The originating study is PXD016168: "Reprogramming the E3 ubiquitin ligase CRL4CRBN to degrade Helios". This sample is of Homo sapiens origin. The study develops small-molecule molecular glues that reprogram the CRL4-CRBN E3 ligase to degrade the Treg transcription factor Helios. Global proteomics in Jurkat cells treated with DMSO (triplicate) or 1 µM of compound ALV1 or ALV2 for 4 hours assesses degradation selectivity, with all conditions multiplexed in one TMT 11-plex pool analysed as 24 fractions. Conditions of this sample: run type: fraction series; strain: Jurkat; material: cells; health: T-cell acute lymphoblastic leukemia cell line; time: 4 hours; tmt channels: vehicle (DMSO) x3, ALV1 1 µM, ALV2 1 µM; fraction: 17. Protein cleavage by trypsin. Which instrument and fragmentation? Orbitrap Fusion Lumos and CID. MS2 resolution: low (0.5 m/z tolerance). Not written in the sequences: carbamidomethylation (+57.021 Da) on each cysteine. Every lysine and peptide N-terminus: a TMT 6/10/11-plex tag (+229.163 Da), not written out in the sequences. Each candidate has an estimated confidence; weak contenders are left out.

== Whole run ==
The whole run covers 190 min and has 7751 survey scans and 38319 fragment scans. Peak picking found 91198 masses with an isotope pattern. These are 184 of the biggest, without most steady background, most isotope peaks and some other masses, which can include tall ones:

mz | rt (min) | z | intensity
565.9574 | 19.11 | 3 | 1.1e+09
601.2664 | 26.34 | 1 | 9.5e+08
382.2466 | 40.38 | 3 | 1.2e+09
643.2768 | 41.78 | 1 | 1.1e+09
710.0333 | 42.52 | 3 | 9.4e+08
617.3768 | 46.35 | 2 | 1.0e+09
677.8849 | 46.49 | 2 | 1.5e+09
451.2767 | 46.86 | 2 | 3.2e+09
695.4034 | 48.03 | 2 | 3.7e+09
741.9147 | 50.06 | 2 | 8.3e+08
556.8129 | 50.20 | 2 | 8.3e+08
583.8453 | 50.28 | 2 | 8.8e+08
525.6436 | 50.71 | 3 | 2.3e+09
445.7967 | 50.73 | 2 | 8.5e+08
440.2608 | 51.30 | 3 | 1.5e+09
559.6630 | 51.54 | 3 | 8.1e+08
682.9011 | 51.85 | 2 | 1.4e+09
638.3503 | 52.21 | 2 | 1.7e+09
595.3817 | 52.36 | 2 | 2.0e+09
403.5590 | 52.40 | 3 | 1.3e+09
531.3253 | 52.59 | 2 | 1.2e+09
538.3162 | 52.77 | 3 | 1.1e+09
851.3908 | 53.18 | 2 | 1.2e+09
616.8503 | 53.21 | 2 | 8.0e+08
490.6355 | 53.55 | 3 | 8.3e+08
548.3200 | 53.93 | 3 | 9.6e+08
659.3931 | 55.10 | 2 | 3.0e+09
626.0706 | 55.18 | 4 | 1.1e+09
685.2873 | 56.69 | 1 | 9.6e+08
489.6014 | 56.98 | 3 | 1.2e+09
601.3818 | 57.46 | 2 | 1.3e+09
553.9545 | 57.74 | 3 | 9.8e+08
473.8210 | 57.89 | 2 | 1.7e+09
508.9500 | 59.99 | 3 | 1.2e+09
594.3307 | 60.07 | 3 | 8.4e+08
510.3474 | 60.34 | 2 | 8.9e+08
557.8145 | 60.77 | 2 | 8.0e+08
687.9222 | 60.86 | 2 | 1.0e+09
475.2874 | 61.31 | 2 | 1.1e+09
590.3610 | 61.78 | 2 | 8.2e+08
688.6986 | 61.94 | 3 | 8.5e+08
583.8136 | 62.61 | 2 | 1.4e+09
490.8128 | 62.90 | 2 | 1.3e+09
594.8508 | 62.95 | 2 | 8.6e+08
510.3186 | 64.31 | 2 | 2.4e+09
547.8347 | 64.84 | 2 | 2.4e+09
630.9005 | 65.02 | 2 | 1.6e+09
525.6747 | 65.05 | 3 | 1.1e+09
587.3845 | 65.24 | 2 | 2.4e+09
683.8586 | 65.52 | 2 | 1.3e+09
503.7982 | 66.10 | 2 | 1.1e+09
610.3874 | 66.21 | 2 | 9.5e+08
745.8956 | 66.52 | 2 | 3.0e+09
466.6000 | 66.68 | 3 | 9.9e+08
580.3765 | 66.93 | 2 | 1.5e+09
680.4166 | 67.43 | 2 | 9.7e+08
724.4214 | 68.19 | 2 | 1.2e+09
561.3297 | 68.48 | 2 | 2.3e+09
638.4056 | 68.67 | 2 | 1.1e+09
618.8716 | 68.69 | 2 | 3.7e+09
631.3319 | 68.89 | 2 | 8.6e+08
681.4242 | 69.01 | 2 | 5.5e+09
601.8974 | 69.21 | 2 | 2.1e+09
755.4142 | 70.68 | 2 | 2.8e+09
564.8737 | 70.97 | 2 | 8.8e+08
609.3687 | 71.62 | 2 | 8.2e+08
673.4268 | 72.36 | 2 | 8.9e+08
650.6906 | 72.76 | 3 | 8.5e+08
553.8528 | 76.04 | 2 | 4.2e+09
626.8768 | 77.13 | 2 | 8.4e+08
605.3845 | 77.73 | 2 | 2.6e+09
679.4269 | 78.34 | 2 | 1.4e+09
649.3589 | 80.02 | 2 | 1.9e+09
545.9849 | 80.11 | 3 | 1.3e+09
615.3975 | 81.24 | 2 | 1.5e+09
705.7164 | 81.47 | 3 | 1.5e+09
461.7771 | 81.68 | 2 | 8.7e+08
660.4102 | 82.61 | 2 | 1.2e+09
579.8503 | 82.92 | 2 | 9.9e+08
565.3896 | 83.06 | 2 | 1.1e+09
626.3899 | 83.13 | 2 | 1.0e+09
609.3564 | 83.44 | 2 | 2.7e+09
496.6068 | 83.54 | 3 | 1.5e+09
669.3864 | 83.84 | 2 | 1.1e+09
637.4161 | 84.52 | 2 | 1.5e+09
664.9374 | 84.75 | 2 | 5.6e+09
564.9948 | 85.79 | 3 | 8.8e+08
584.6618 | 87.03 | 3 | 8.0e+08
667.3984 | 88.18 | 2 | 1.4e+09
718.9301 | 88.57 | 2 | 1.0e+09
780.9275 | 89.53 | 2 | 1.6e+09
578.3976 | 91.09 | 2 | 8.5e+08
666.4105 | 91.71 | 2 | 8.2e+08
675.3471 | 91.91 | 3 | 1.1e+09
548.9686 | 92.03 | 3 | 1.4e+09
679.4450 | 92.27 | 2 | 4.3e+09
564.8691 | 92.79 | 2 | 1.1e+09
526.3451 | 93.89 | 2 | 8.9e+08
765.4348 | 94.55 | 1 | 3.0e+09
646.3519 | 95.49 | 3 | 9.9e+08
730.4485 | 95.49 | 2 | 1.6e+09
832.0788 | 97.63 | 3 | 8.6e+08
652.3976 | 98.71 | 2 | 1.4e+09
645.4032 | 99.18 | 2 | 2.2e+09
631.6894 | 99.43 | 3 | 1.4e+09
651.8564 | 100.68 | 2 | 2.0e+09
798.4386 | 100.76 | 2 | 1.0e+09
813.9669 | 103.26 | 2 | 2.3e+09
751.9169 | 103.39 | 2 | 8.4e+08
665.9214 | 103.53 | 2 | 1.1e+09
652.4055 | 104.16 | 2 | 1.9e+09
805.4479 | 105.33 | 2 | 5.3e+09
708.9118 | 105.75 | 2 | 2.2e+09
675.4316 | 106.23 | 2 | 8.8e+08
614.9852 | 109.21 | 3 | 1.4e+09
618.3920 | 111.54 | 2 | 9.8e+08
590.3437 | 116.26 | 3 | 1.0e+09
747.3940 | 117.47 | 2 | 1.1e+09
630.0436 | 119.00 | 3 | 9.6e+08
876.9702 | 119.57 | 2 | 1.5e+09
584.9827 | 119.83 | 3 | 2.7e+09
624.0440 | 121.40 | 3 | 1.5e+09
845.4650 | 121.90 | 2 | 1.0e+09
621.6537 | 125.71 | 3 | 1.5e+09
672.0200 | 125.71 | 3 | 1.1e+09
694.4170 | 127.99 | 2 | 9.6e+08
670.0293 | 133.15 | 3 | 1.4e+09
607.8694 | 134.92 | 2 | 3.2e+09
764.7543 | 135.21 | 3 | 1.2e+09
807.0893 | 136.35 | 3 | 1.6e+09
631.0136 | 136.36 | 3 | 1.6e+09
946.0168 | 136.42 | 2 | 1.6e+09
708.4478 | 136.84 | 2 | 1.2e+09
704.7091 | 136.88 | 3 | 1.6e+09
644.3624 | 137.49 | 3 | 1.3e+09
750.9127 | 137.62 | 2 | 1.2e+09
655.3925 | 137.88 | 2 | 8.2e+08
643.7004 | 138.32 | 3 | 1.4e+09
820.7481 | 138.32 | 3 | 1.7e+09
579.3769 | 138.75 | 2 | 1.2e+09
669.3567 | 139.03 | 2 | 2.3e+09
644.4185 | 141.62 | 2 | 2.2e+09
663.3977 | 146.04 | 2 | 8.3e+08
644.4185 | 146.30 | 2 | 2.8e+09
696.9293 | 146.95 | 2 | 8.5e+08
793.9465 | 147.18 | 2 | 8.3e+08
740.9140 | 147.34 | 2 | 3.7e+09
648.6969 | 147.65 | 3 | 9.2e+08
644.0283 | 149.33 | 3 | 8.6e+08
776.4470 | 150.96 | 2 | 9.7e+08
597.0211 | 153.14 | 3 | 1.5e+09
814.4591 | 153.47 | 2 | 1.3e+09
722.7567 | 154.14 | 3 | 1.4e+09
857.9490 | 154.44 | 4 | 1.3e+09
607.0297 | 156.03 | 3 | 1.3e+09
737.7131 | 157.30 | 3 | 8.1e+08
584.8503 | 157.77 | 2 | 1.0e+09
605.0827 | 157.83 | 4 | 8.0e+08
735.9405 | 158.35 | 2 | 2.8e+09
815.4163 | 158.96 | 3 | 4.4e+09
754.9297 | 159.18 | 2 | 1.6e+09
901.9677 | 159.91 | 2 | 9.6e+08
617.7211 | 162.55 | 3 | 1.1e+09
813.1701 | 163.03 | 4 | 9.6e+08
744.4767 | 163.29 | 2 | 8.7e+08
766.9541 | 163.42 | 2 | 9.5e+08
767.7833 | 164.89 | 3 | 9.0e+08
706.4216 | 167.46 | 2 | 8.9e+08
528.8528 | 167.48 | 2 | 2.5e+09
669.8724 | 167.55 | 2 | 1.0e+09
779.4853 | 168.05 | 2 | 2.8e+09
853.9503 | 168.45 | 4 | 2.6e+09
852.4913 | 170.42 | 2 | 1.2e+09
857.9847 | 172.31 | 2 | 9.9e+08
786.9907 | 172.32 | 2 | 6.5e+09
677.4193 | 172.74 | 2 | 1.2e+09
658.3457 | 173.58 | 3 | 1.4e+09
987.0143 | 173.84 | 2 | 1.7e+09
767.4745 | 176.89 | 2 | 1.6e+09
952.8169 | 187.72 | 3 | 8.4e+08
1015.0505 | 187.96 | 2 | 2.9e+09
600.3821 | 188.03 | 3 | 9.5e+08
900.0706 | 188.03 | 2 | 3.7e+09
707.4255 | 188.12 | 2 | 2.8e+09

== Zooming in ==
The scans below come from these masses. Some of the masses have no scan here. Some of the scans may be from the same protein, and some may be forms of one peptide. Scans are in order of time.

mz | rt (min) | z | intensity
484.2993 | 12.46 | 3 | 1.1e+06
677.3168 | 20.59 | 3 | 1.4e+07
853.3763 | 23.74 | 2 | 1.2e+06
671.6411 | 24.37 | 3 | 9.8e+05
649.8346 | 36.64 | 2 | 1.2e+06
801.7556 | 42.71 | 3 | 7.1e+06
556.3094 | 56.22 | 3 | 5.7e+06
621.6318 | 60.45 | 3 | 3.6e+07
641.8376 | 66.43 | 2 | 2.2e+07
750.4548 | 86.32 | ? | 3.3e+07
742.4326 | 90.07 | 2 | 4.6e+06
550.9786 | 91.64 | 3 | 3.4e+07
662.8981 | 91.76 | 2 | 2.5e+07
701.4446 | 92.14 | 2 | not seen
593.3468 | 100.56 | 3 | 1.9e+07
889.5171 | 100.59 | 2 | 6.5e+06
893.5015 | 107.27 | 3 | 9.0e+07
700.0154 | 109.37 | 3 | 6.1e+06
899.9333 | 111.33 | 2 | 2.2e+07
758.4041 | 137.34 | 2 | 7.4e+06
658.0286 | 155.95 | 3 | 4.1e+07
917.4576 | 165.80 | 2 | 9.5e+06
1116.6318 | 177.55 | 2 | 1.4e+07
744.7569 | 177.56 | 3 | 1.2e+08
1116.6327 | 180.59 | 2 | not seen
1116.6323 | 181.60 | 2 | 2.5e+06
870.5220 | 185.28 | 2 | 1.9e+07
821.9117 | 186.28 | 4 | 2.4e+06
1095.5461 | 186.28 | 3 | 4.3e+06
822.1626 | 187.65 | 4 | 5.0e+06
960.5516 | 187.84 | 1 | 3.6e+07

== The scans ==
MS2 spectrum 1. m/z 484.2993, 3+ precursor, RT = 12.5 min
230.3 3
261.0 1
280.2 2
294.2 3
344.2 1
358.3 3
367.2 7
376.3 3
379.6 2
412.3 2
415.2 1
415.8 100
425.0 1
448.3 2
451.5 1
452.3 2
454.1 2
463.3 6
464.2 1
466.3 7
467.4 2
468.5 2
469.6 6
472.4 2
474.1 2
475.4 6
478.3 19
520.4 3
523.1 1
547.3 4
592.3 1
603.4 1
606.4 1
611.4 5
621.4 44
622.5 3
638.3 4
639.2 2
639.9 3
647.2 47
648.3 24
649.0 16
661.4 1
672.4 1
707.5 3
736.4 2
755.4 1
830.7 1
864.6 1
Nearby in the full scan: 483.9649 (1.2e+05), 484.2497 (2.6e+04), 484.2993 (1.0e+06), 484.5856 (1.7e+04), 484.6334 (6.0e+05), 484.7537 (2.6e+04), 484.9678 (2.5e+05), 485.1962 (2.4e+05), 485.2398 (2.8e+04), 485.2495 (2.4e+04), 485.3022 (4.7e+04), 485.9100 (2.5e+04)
Top candidate: KQN(deam)TGSK
Chance of being right: 98%
Peak annotations:
m/z 294.2: b1^2
m/z 376.3: y1
m/z 415.8: b3^2
m/z 463.3: y2
m/z 464.2: y2 13C
m/z 466.3: b4^2
m/z 478.3: precursor-18^3
m/z 520.4: y3
m/z 621.4: y4
m/z 622.5: y4 13C

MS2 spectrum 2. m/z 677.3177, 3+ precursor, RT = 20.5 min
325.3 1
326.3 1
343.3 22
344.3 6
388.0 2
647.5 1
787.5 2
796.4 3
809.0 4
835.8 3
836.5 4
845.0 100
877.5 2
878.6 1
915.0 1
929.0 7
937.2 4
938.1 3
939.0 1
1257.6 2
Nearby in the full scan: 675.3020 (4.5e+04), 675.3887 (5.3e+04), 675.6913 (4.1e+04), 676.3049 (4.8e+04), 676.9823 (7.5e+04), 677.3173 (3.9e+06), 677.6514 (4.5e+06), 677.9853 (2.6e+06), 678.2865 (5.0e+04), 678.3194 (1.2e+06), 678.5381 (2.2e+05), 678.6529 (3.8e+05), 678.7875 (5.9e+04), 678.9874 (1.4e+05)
Top candidate: NGSFGGQYSECRDPAR
Chance of being right: 90%
Peak annotations:
m/z 343.3: y3
m/z 877.5: b7
m/z 878.6: b7 13C

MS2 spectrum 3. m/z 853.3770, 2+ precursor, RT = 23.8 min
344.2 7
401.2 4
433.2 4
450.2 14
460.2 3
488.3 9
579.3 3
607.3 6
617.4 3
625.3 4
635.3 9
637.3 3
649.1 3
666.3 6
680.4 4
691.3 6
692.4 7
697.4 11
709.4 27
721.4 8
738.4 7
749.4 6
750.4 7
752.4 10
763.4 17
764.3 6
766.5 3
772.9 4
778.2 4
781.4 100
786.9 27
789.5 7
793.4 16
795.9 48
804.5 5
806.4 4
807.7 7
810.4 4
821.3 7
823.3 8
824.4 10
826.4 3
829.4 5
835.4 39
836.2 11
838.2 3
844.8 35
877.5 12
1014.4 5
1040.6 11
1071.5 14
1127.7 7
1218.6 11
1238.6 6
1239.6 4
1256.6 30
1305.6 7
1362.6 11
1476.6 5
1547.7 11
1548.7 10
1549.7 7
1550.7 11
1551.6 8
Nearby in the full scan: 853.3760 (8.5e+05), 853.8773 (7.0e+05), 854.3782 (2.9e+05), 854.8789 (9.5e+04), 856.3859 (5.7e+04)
Top candidate: NGSFGGQYSECRD
Chance of being right: 99%
Peak annotations:
m/z 344.2: b1
m/z 401.2: b2
m/z 433.2: y3-17
m/z 450.2: y3
m/z 460.2: a3
m/z 488.3: b3
m/z 579.3: y4
m/z 607.3: a4
m/z 617.4: b4-18
m/z 635.3: b4
m/z 666.3: y5
m/z 692.4: b5
m/z 721.4: a6
m/z 749.4: b6
m/z 786.9: b12^2
m/z 829.4: y6
m/z 844.8: precursor-18^2
m/z 877.5: b7
m/z 1014.4: y8
m/z 1040.6: b8
m/z 1071.5: y9
m/z 1127.7: b9
m/z 1218.6: y10
m/z 1238.6: b10-18
m/z 1256.6: b10
m/z 1305.6: y11
m/z 1362.6: y12

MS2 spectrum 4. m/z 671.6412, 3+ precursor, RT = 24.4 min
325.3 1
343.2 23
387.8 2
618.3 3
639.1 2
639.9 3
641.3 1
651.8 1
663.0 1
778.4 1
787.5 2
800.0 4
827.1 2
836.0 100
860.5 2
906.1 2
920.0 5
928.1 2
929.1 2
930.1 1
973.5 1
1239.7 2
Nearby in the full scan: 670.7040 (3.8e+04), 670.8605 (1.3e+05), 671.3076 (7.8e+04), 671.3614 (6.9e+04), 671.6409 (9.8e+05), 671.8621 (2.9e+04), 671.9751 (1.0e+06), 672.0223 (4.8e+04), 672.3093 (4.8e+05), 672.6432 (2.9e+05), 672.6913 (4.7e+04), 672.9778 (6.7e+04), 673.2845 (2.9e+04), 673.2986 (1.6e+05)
Top candidate: N(-nh3)GSFGGQYSECRDPAR
Chance of being right: 35%
Peak annotations:
m/z 343.2: y3
m/z 618.3: b4
m/z 827.1: b13-18^2
m/z 836.0: b13^2
m/z 860.5: b7
m/z 920.0: b15^2
m/z 1239.7: b10

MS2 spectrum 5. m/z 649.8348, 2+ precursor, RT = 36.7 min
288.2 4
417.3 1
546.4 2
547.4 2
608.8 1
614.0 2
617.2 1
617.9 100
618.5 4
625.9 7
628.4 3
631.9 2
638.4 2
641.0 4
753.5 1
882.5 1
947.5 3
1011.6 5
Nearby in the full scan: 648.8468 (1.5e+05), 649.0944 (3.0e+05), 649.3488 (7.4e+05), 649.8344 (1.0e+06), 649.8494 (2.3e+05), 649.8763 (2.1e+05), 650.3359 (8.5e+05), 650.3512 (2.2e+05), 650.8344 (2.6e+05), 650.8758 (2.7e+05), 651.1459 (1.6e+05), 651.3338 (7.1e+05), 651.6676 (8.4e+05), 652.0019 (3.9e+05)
Top candidate: GYGVM(ox)EEIR
Chance of being right: 90%
Peak annotations:
m/z 288.2: y2
m/z 641.0: precursor-18^2
m/z 753.5: b5
m/z 882.5: b6
m/z 1011.6: b7

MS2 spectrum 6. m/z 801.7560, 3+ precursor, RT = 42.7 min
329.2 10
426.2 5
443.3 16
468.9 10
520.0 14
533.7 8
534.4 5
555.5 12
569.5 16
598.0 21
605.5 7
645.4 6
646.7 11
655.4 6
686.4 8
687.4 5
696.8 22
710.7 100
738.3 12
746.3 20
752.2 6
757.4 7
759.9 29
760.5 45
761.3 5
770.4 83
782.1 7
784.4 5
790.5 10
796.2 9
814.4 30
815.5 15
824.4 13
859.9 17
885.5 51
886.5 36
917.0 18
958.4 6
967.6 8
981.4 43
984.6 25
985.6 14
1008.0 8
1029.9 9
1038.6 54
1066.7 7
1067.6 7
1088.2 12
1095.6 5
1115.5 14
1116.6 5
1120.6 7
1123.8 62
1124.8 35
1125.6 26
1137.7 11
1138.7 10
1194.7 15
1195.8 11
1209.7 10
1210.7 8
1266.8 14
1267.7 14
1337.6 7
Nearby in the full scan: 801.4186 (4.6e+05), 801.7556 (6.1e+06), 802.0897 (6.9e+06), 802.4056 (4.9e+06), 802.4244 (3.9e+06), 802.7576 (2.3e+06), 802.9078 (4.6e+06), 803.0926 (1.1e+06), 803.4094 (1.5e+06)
Top candidate: CVRPGGPIAGPQVAGANENPGR
Chance of being right: 99%
Peak annotations:
m/z 329.2: y3
m/z 426.2: y4-17
m/z 443.3: y4
m/z 569.5: b9^2
m/z 598.0: b10^2
m/z 605.5: y12^2
m/z 645.4: b3
m/z 646.7: b11^2
m/z 686.4: y6
m/z 710.7: b12^2
m/z 757.4: y7
m/z 759.9: b13^2
m/z 814.4: y8
m/z 815.5: y8 13C
m/z 824.4: b15^2
m/z 859.9: b16^2
m/z 885.5: y9
m/z 886.5: y9 13C
m/z 917.0: b17^2
m/z 967.6: y10-17
m/z 981.4: b18^2
m/z 984.6: y10
m/z 985.6: y10 13C
m/z 1008.0: y21^2
m/z 1066.7: b8
m/z 1095.6: y11-17
m/z 1115.5: b21^2
m/z 1120.6: b9-17
m/z 1137.7: b9
m/z 1194.7: b10
m/z 1195.8: b10 13C
m/z 1209.7: y12
m/z 1210.7: y12 13C
m/z 1266.8: y13
m/z 1337.6: y14

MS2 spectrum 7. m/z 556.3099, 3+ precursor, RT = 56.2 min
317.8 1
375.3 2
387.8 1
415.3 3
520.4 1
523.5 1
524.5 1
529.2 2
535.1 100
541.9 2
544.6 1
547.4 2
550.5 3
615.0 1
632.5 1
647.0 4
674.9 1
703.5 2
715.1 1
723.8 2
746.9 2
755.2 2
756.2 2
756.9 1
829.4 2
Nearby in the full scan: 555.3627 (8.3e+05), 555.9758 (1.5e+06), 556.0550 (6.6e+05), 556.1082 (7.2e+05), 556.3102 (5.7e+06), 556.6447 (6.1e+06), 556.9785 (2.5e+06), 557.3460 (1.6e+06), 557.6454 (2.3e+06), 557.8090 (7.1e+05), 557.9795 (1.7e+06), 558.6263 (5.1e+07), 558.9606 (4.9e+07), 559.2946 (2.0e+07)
Top candidate: FTRPLTM(ox)AELSR
Chance of being right: 90%
Peak annotations:
m/z 550.5: precursor-18^3
m/z 647.0: b9^2
m/z 746.9: b11^2

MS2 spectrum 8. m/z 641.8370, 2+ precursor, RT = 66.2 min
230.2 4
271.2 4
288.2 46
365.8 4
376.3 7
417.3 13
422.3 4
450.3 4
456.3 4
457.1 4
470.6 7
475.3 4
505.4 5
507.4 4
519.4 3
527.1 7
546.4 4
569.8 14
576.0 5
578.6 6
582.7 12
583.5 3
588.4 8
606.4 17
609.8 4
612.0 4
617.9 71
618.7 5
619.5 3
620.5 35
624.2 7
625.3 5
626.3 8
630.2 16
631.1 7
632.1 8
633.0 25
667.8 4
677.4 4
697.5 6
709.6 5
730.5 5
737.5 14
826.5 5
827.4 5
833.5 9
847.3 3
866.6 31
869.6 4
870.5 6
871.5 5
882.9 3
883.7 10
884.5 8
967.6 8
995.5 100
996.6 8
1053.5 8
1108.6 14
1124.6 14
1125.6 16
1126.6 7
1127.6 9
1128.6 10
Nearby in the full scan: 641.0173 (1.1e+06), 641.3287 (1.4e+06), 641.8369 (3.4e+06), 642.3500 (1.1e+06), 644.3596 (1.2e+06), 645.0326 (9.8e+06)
Against scan 5, the neutral mass is about 16.00 Da lighter. Recurring here: scan 5's y2. Shifted by that mass: that scan's b5 to 737.5, b6 to 866.6, b7 to 995.5.
Top candidate: GYGVMEEIR
Chance of being right: 99%
Peak annotations:
m/z 271.2: y2-17
m/z 288.2: y2
m/z 417.3: y3
m/z 422.3: a2
m/z 450.3: b2
m/z 507.4: b3
m/z 546.4: y4
m/z 588.4: b4-18
m/z 606.4: b4
m/z 633.0: precursor-18^2
m/z 677.4: y5
m/z 737.5: b5
m/z 833.5: y7
m/z 866.6: b6
m/z 967.6: a7
m/z 995.5: b7
m/z 1108.6: b8

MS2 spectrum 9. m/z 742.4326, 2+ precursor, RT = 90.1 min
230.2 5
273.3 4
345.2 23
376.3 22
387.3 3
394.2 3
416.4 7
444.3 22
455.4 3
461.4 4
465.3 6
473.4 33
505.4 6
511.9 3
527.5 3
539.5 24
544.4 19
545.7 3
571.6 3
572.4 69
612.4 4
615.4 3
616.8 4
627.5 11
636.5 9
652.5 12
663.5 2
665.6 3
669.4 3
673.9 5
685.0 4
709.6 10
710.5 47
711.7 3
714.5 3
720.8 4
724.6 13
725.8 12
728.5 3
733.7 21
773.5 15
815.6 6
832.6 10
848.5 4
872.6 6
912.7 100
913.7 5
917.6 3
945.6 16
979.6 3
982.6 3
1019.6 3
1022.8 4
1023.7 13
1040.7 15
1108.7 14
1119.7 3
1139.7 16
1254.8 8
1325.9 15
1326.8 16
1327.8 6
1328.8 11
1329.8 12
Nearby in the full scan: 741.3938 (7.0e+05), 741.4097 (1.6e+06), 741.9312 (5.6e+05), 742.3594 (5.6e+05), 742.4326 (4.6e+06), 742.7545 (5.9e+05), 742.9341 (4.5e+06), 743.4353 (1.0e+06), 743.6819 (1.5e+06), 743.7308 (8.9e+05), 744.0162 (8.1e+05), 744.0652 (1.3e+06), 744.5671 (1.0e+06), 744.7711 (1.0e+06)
Top candidate: DVQPYLYK
Chance of being right: 99%
Peak annotations:
m/z 345.2: b1
m/z 376.3: y1
m/z 416.4: a2
m/z 444.3: b2
m/z 539.5: y2
m/z 544.4: a3
m/z 572.4: b3
m/z 652.5: y3
m/z 669.4: b4
m/z 733.7: precursor-18^2
m/z 815.6: y4
m/z 832.6: b5
m/z 912.7: y5
m/z 913.7: y5 13C
m/z 917.6: a6
m/z 945.6: b6
m/z 1022.8: y6-18
m/z 1023.7: y6-17
m/z 1040.7: y6
m/z 1108.7: b7
m/z 1139.7: y7

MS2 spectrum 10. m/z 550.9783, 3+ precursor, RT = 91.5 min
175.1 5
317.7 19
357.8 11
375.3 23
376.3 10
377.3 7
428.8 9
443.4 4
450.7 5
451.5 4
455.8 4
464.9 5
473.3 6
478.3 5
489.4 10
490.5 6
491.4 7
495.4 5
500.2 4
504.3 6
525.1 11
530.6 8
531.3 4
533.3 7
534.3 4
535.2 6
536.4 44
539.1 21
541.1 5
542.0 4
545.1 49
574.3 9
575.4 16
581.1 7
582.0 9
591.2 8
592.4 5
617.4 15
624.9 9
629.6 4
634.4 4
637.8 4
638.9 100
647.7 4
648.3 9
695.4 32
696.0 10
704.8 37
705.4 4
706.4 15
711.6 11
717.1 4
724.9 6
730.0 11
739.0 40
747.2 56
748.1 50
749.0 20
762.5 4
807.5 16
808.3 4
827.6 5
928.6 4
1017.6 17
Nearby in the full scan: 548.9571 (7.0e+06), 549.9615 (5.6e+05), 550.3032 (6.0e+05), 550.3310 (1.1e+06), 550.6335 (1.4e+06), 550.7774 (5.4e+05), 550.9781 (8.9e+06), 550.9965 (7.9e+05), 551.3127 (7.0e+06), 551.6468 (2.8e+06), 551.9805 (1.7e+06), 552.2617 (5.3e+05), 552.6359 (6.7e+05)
Top candidate: FTRPLTMAELSR
Chance of being right: 99%
Peak annotations:
m/z 175.1: y1
m/z 317.7: b3^2
m/z 375.3: y3
m/z 473.3: b6^2
m/z 478.3: b2
m/z 504.3: y4
m/z 539.1: b7^2
m/z 545.1: precursor-18^3
m/z 574.3: b8^2
m/z 575.4: y5
m/z 617.4: b3-17
m/z 634.4: b3
m/z 637.8: y11^2
m/z 638.9: b9^2
m/z 695.4: b10^2
m/z 706.4: y6
m/z 730.0: b11-18^2
m/z 739.0: b11^2
m/z 807.5: y7
m/z 808.3: y7 13C
m/z 827.6: b5-17
m/z 928.6: b6-17
m/z 1017.6: y9

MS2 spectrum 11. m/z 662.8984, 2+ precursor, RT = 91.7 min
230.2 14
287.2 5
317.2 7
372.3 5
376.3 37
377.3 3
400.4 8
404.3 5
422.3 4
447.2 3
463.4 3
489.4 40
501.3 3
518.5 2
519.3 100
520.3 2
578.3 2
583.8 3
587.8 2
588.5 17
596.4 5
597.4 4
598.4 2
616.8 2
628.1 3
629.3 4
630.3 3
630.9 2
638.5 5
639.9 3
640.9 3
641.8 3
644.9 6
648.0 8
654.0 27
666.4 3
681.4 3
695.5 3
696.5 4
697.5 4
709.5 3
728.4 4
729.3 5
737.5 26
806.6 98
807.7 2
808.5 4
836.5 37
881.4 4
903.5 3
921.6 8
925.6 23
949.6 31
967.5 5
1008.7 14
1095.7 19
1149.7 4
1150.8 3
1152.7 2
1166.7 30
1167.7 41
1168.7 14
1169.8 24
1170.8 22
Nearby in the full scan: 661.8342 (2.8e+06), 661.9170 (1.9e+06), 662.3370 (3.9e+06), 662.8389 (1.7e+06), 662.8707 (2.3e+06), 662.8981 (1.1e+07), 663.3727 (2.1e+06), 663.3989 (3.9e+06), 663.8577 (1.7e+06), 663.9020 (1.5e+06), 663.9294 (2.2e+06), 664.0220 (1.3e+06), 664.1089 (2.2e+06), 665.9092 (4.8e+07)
Top candidate: SSDFAVLK
Chance of being right: 99%
Peak annotations:
m/z 317.2: b1
m/z 376.3: y1 or a2
m/z 404.3: b2
m/z 489.4: y2
m/z 501.3: b3-18
m/z 519.3: b3
m/z 520.3: b3 13C
m/z 588.5: y3
m/z 654.0: precursor-18^2
m/z 666.4: b4
m/z 709.5: a5
m/z 737.5: b5
m/z 806.6: y5
m/z 807.7: y5 13C
m/z 808.5: a6
m/z 836.5: b6
m/z 903.5: y6-18
m/z 921.6: y6
m/z 949.6: b7
m/z 1008.7: y7

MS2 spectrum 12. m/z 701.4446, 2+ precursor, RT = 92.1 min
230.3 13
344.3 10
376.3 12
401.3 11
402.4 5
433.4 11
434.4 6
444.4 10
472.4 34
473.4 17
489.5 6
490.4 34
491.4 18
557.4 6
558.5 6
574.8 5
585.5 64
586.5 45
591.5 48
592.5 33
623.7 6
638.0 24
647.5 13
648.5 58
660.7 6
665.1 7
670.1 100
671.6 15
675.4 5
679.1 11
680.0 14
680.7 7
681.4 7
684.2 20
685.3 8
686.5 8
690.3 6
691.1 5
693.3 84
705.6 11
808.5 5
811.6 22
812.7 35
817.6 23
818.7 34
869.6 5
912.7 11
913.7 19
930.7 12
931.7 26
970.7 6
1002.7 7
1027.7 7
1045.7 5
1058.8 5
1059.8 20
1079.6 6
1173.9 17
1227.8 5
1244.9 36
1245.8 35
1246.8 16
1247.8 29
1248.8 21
Top candidate: NGALLLTGGK
Chance of being right: 99%
Peak annotations:
m/z 344.3: b1
m/z 376.3: y1
m/z 401.3: b2
m/z 433.4: y2
m/z 444.4: a3
m/z 472.4: b3
m/z 490.4: y3
m/z 557.4: a4
m/z 585.5: b4
m/z 591.5: y4
m/z 811.6: b6
m/z 817.6: y6
m/z 912.7: b7
m/z 913.7: y7-17
m/z 930.7: y7
m/z 1058.8: y9

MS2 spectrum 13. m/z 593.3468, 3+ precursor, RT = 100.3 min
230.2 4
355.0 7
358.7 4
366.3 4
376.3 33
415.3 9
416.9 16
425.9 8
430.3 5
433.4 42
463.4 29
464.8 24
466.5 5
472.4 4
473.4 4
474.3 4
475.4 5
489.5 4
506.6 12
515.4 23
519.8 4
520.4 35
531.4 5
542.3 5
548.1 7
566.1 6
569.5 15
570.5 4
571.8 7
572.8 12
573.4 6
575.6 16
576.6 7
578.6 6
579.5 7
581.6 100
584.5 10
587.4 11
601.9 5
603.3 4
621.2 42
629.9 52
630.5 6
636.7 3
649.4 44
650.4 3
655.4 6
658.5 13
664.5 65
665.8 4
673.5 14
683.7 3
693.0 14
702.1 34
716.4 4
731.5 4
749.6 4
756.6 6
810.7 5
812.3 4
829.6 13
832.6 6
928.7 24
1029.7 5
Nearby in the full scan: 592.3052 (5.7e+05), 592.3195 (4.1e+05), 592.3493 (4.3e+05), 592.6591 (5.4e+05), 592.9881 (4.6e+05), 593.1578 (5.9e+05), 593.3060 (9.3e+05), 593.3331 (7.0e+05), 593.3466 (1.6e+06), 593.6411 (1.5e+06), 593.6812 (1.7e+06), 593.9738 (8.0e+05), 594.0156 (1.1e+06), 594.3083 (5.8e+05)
Top candidate: VNCLLVTQTSGK
Chance of being right: 99%
Peak annotations:
m/z 376.3: y1
m/z 416.9: y6-18^2
m/z 425.9: y6^2
m/z 433.4: y2
m/z 464.8: b6^2
m/z 475.4: y7^2
m/z 506.6: b7-18^2
m/z 515.4: b7^2
m/z 520.4: y3
m/z 587.4: precursor-18^3
m/z 603.3: b3
m/z 629.9: b9^2
m/z 664.5: b10-18^2
m/z 673.5: b10^2
m/z 693.0: b11-18^2
m/z 702.1: b11^2
m/z 716.4: b4
m/z 731.5: y5-18
m/z 749.6: y5
m/z 829.6: b5
m/z 832.6: y6-18
m/z 928.7: b6
m/z 1029.7: b7

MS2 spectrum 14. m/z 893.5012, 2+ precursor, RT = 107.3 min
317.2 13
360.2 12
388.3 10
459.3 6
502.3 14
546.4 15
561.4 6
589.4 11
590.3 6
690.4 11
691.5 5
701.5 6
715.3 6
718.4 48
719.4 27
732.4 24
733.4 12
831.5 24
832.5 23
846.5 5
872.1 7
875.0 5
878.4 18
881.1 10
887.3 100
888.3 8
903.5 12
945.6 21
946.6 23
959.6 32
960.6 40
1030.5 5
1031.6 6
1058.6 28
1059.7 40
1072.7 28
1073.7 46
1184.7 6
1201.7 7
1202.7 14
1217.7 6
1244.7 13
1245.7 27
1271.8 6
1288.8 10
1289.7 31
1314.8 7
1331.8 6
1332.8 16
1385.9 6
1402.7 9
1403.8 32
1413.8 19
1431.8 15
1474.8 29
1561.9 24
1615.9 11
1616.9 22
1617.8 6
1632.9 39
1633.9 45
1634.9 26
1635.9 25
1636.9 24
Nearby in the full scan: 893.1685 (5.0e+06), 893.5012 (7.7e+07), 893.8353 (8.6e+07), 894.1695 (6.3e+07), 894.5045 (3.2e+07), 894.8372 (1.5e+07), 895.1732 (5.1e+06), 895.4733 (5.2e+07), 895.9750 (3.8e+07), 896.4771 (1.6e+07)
Top candidate: none found

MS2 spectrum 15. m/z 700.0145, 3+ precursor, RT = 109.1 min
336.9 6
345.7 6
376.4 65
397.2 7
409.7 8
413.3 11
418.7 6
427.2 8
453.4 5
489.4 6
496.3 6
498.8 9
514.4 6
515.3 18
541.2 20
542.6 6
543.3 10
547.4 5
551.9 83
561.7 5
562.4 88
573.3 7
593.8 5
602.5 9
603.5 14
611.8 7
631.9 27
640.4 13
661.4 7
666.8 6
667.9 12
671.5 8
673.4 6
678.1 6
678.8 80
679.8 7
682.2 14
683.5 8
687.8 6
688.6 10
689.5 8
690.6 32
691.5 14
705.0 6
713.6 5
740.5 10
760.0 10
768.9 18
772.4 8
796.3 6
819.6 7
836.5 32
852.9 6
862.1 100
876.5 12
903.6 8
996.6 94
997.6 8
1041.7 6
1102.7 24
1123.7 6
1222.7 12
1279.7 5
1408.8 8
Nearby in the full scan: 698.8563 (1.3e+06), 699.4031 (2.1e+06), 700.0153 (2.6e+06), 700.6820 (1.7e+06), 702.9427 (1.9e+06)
Top candidate: EGVSSFCPEGEQWK
Chance of being right: 99%
Peak annotations:
m/z 376.4: y1
m/z 498.8: b7^2
m/z 515.3: b3
m/z 547.4: b8^2
m/z 551.9: y7^2
m/z 562.4: y2
m/z 602.5: b4
m/z 611.8: b9^2
m/z 631.9: y8^2
m/z 640.4: b10^2
m/z 671.5: b5-18
m/z 673.4: y3-17
m/z 689.5: b5
m/z 690.6: y3
m/z 691.5: y3 13C
m/z 705.0: b11^2
m/z 760.0: b12-18^2
m/z 768.9: b12^2
m/z 819.6: y4
m/z 836.5: b6
m/z 852.9: b13-18^2
m/z 862.1: b13^2
m/z 876.5: y5
m/z 996.6: b7
m/z 997.6: b7 13C
m/z 1102.7: y7
m/z 1222.7: b9
m/z 1279.7: b10
m/z 1408.8: b11

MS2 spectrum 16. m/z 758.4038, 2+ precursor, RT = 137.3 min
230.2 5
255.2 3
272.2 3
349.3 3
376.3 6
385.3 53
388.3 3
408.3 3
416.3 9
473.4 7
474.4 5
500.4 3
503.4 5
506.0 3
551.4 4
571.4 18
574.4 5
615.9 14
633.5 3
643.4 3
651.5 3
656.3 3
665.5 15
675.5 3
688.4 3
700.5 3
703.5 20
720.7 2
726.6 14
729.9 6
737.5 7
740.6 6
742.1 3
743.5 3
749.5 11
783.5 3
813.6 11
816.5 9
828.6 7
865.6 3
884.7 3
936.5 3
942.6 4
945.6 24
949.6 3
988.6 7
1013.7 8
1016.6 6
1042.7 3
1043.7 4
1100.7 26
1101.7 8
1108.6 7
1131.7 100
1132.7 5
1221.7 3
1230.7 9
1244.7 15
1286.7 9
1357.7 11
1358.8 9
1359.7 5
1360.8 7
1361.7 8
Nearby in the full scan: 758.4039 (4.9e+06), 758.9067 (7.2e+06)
Top candidate: WSAELEADLPR
Chance of being right: 99%
Peak annotations:
m/z 255.2: y2-17
m/z 272.2: y2
m/z 385.3: y3
m/z 388.3: a1
m/z 416.3: b1
m/z 500.4: y4
m/z 503.4: b2
m/z 571.4: y5
m/z 574.4: b3
m/z 675.5: a4
m/z 700.5: y6
m/z 703.5: b4
m/z 749.5: precursor-18^2
m/z 813.6: y7
m/z 816.5: b5
m/z 942.6: y8
m/z 945.6: b6
m/z 988.6: a7
m/z 1013.7: y9
m/z 1016.6: b7
m/z 1100.7: y10
m/z 1101.7: y10 13C
m/z 1131.7: b8
m/z 1132.7: b8 13C
m/z 1244.7: b9

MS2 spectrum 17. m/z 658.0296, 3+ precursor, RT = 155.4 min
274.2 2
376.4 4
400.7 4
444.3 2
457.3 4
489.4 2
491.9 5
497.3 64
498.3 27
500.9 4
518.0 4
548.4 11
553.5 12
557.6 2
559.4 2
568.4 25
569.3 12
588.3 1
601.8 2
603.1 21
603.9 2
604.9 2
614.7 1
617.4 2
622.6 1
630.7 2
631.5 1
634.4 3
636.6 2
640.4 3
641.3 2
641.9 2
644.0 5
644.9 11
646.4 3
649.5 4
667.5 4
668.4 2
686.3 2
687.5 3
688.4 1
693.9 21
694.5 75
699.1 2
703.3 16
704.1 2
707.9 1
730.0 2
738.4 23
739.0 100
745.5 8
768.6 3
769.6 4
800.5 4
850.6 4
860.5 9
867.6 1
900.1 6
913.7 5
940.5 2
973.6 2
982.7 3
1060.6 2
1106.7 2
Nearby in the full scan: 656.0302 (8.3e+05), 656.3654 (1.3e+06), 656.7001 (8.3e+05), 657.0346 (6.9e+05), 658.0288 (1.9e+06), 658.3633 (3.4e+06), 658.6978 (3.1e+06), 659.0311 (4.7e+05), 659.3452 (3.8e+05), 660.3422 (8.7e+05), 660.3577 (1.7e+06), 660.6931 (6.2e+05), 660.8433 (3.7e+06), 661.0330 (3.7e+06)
Top candidate: S(fo)SGPTSLFAVTVAPPGAR
Chance of being right: 15%
Could also be: SS(fo)GPTSLFAVTVAPPGAR (15%)
The peaks do not settle the modification site.
Peak annotations (top candidate):
m/z 497.3: y5
m/z 498.3: y5 13C
m/z 553.5: b9^2
m/z 568.4: y6
m/z 569.3: y6 13C
m/z 603.1: b10^2
m/z 649.5: y7-18
m/z 667.5: y7
m/z 668.4: y7 13C
m/z 687.5: b5
m/z 688.4: b5 13C
m/z 693.9: y14^2 or b12-18^2
m/z 703.3: b12^2
m/z 738.4: b13^2
m/z 768.6: y8
m/z 867.6: y9

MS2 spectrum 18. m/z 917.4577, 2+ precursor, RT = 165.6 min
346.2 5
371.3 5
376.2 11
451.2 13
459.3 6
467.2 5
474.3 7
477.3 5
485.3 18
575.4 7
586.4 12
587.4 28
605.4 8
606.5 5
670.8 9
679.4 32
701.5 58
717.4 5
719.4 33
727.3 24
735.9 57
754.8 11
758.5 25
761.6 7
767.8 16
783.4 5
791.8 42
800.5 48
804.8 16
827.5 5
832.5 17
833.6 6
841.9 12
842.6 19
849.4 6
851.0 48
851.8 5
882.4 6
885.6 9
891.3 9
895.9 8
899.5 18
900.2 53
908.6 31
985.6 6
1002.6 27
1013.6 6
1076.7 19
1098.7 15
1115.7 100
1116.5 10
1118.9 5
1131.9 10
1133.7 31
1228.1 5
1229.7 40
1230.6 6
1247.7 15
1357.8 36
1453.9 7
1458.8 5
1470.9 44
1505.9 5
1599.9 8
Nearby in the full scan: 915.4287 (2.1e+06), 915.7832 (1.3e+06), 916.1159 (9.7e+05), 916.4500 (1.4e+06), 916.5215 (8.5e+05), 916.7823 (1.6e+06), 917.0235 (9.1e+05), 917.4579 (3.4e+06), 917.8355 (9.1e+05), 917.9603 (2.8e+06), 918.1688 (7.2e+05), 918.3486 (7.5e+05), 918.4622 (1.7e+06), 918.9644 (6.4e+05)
Top candidate: EDLNGPFLNQLETD
Chance of being right: 99%
Peak annotations:
m/z 346.2: y3-18
m/z 459.3: y4-18
m/z 474.3: b2
m/z 477.3: y4
m/z 587.4: b3
m/z 605.4: y5
m/z 701.5: b4
m/z 719.4: y6
m/z 758.5: b5
m/z 827.5: a6
m/z 832.5: y7
m/z 833.6: y7 13C
m/z 908.6: precursor-18^2
m/z 985.6: b7-17
m/z 1002.6: b7
m/z 1076.7: y9
m/z 1098.7: b8-17
m/z 1115.7: b8
m/z 1116.5: b8 13C
m/z 1133.7: y10
m/z 1229.7: b9
m/z 1247.7: y11
m/z 1357.8: b10
m/z 1453.9: b11-17
m/z 1458.8: y13-17
m/z 1470.9: b11
m/z 1599.9: b12

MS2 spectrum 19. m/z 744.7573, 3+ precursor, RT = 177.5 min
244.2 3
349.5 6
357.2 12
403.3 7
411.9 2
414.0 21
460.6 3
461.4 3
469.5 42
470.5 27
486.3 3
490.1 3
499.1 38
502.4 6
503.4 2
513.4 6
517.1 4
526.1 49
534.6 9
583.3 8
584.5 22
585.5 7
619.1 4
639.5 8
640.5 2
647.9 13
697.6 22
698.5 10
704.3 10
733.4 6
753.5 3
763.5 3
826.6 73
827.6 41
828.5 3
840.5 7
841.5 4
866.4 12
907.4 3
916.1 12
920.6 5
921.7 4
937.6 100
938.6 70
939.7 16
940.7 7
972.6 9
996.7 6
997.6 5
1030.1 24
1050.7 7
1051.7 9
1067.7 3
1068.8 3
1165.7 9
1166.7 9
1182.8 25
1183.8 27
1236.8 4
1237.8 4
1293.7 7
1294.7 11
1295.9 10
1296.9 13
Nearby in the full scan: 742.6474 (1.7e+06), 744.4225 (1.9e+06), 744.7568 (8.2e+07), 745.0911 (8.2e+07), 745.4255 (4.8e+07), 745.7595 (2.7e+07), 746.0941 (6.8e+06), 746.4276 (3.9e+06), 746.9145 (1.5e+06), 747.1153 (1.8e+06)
Top candidate: IAVALEIGADLPSNHVIDR
Chance of being right: 99%
Peak annotations:
m/z 403.3: y3
m/z 414.0: b6^2
m/z 469.5: y8^2
m/z 499.1: b8^2
m/z 502.4: y4
m/z 503.4: y4 13C
m/z 513.4: b3
m/z 526.1: y9^2
m/z 534.6: b9^2
m/z 583.3: y10^2 or b10-18^2
m/z 584.5: b4
m/z 585.5: b4 13C
m/z 619.1: y11^2
m/z 639.5: y5
m/z 640.5: y5 13C
m/z 697.6: b5
m/z 698.5: b5 13C
m/z 704.3: y13^2
m/z 753.5: y6
m/z 826.6: b6
m/z 827.6: b6 13C
m/z 840.5: y7
m/z 841.5: y7 13C
m/z 866.4: b15^2
m/z 937.6: y8
m/z 938.6: y8 13C
m/z 996.7: b8
m/z 997.6: b8 13C
m/z 1050.7: y9
m/z 1067.7: b9
m/z 1165.7: y10
m/z 1182.8: b10
m/z 1236.8: y11
m/z 1293.7: y12

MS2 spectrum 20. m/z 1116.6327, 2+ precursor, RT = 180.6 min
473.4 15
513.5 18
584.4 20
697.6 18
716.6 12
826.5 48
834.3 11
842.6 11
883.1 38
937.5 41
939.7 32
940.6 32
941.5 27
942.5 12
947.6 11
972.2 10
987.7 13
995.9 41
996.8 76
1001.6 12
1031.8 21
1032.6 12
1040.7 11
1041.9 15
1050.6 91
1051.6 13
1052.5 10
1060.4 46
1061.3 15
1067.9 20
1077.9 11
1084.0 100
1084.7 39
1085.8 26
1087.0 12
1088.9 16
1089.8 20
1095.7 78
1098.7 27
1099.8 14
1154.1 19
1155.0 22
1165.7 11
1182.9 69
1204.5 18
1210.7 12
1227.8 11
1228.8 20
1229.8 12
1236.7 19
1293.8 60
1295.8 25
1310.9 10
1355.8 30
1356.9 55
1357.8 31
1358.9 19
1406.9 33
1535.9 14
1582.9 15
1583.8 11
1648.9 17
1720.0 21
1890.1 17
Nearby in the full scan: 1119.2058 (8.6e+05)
Same neutral mass as scan 19, in a different charge state, but 3 min later. The peaks in common include scan 19's b8, b9, b10, y8, y9, y10, y11 and y12.
Top candidate: IAVALEIGADLPSNHVIDR
Chance of being right: 99%
Peak annotations:
m/z 513.5: b3
m/z 584.4: b4
m/z 697.6: b5
m/z 826.5: b6
m/z 937.5: y8
m/z 939.7: b7
m/z 972.2: b17^2
m/z 996.8: b8
m/z 1050.6: y9
m/z 1051.6: y9 13C
m/z 1067.9: b9
m/z 1165.7: y10
m/z 1182.9: b10
m/z 1236.7: y11
m/z 1293.8: y12
m/z 1295.8: b11
m/z 1406.9: y13
m/z 1535.9: y14
m/z 1648.9: y15
m/z 1720.0: y16
m/z 1890.1: y18

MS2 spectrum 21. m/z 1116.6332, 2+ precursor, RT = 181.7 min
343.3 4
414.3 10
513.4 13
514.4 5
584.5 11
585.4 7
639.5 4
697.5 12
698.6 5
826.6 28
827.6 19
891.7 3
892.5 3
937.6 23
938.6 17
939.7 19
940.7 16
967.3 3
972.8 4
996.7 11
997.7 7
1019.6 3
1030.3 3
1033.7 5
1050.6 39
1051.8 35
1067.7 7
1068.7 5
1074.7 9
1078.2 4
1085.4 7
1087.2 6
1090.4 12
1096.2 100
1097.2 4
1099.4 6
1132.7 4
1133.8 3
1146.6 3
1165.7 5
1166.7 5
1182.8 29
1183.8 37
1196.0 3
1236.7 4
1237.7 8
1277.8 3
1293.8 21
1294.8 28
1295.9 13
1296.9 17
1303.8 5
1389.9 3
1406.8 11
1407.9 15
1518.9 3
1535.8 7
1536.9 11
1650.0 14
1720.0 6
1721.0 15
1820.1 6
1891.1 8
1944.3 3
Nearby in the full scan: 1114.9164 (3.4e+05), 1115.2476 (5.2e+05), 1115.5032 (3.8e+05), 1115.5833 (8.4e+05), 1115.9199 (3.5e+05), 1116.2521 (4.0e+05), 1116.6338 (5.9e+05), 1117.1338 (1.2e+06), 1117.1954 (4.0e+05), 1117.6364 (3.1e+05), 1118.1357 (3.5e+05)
The same precursor as scan 20. Shared peaks include scan 20's b11, y8, y9, y11, y12, y13, y14 and y16.
Top candidate: IAVALEIGADLPSNHVIDR
Chance of being right: 99%
Peak annotations:
m/z 343.3: b1
m/z 414.3: b2
m/z 513.4: b3
m/z 514.4: b3 13C
m/z 584.5: b4
m/z 639.5: y5
m/z 697.5: b5
m/z 698.6: b5 13C
m/z 826.6: b6
m/z 827.6: b6 13C
m/z 937.6: y8
m/z 938.6: y8 13C
m/z 939.7: b7
m/z 996.7: b8
m/z 997.7: b8 13C
m/z 1033.7: y9-17
m/z 1050.6: y9
m/z 1067.7: b9
m/z 1068.7: b9 13C
m/z 1182.8: b10
m/z 1236.7: y11
m/z 1277.8: b11-18
m/z 1293.8: y12
m/z 1295.9: b11
m/z 1389.9: y13-17
m/z 1406.8: y13
m/z 1518.9: y14-17
m/z 1535.8: y14
m/z 1720.0: y16

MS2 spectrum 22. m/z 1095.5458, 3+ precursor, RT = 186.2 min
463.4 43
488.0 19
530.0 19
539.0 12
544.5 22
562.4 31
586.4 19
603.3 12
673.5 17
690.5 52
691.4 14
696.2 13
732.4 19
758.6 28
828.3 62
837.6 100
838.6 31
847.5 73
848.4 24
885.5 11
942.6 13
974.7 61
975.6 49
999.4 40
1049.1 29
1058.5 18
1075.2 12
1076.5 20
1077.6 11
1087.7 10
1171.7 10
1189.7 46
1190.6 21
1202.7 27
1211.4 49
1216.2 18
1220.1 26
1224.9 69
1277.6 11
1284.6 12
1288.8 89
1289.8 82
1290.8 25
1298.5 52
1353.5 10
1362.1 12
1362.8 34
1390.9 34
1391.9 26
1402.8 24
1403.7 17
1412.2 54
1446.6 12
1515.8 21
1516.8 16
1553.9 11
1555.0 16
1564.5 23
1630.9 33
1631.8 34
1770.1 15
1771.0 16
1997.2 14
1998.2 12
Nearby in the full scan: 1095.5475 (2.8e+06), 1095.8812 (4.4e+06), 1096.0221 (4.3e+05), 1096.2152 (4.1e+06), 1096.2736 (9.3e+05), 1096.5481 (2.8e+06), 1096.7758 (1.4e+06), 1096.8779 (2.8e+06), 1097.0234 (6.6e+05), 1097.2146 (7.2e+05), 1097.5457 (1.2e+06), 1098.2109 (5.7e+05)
Top candidate: DEEEDQTLVNLDTYTSDLHFQVSK
Chance of being right: 99%
Peak annotations:
m/z 463.4: y2
m/z 488.0: y6^2
m/z 539.0: b7^2
m/z 544.5: y3-18 or y7^2
m/z 562.4: y3
m/z 603.3: b3
m/z 673.5: y4-17
m/z 690.5: y4
m/z 691.4: y4 13C
m/z 696.2: y10^2
m/z 732.4: b4
m/z 758.6: b11^2
m/z 828.3: y12^2
m/z 837.6: y5
m/z 838.6: y5 13C
m/z 847.5: b5
m/z 848.4: b5 13C
m/z 885.5: y13^2
m/z 974.7: y6
m/z 999.4: y15^2
m/z 1058.5: b7-18
m/z 1076.5: b7
m/z 1077.6: b7 13C
m/z 1087.7: y7
m/z 1171.7: b8-18
m/z 1189.7: b8
m/z 1190.6: b8 13C
m/z 1202.7: y8
m/z 1220.1: y19^2
m/z 1224.9: b19^2
m/z 1277.6: y20^2
m/z 1288.8: b9
m/z 1289.8: y9
m/z 1290.8: y9 13C
m/z 1298.5: b20^2
m/z 1362.1: b21^2
m/z 1390.9: y10
m/z 1391.9: y10 13C
m/z 1402.8: b10 or b22-18^2
m/z 1412.2: b22^2
m/z 1515.8: b11
m/z 1516.8: b11 13C
m/z 1553.9: y11
m/z 1630.9: b12
m/z 1631.8: b12 13C
m/z 1770.1: y13
m/z 1771.0: y13 13C
m/z 1997.2: y15
m/z 1998.2: y15 13C

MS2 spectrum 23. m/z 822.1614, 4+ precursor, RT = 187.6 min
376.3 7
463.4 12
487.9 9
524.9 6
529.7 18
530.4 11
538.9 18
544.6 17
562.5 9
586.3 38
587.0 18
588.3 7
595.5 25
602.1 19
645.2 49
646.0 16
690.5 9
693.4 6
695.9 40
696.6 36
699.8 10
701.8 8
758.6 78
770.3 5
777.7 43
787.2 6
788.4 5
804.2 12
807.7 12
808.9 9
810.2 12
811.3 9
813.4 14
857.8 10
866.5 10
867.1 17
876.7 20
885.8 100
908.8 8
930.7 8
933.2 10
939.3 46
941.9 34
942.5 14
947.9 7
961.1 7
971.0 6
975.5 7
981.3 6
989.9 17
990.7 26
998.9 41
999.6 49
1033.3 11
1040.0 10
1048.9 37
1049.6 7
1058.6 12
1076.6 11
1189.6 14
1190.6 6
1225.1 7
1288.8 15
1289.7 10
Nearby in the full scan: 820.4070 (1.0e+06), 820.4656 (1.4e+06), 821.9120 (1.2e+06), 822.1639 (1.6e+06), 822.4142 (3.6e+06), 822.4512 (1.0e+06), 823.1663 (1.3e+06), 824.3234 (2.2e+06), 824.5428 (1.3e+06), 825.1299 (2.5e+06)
Top candidate: DEEEDQTLVNLDTYTSDLHFQVSK at M+1
Chance of being right: 98%
Peak annotations:
m/z 376.3: y1
m/z 463.4: y2
m/z 487.9: y6^2
m/z 562.5: y3
m/z 602.1: y8^2
m/z 690.5: y4
m/z 695.9: y10^2
m/z 758.6: b11^2
m/z 777.7: y11^2
m/z 866.5: b13^2
m/z 885.8: y13^2
m/z 933.2: y14-18^2
m/z 941.9: y14^2
m/z 947.9: b14^2
m/z 975.5: b6
m/z 998.9: y15^2 or b15^2
m/z 1048.9: y16^2
m/z 1076.6: b7
m/z 1189.6: b8
m/z 1190.6: b8 13C
m/z 1225.1: b19^2
m/z 1288.8: b9

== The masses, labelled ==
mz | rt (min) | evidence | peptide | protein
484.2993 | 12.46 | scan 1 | KQN(deam)TGSK | HNRNPU
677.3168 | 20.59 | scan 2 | NGSFGGQYSECRDPAR | AKAP8
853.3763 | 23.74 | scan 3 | NGSFGGQYSECRD | AKAP8
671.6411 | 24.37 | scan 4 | N(-nh3)GSFGGQYSECRDPAR (only a guess) | AKAP8, if the peptide is right
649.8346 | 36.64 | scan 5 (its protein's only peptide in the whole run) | GYGVM(ox)EEIR | KLHL18 (rests on one peptide)
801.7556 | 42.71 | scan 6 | CVRPGGPIAGPQVAGANENPGR | KTI12
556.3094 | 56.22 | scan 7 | FTRPLTM(ox)AELSR | KTI12
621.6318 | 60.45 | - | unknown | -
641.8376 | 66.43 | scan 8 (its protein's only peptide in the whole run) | GYGVMEEIR | KLHL18 (rests on one peptide)
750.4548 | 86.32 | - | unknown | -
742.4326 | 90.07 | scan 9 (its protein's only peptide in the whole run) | DVQPYLYK | ATG101 (rests on one peptide)
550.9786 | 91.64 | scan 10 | FTRPLTMAELSR | KTI12
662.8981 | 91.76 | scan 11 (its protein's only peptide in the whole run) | SSDFAVLK | TANGO6 (rests on one peptide)
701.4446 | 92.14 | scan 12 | NGALLLTGGK | PEX1
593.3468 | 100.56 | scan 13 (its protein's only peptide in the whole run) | VNCLLVTQTSGK | ZNF106 (rests on one peptide)
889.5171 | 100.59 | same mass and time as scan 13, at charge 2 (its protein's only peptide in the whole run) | VNCLLVTQTSGK | ZNF106 (rests on one peptide)
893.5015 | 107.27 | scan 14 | unknown | -
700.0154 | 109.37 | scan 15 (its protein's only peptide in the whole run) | EGVSSFCPEGEQWK | TECPR2 (rests on one peptide)
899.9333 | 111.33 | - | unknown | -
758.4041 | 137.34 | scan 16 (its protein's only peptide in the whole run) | WSAELEADLPR | TRMT12 (rests on one peptide)
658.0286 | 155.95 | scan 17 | S(fo)SGPTSLFAVTVAPPGAR (only a guess) | HNRNPU, if the peptide is right
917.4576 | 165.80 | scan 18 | EDLNGPFLNQLETD | SRRM2
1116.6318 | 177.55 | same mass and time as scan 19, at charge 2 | IAVALEIGADLPSNHVIDR | PRMT5
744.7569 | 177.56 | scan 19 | IAVALEIGADLPSNHVIDR | PRMT5
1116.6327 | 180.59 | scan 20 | IAVALEIGADLPSNHVIDR | PRMT5
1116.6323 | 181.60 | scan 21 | IAVALEIGADLPSNHVIDR | PRMT5
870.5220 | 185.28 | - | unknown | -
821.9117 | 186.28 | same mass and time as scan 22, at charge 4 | DEEEDQTLVNLDTYTSDLHFQVSK | HNRNPUL2
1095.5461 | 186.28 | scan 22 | DEEEDQTLVNLDTYTSDLHFQVSK | HNRNPUL2
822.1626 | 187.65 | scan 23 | DEEEDQTLVNLDTYTSDLHFQVSK at M+1 | HNRNPUL2
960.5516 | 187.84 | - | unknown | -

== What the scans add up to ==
- Scans 2 and 3: 2 peptides of A-kinase anchor protein 8 (AKAP8, O43823). These scans cover residues 163-178 of its 692 residues. Scan 4 may belong here too.
- Scans 6, 7 and 10: 2 peptides of Protein KTI12 homolog (KTI12, Q96EK9). These scans cover residues 107-128 and 309-320 of its 354 residues.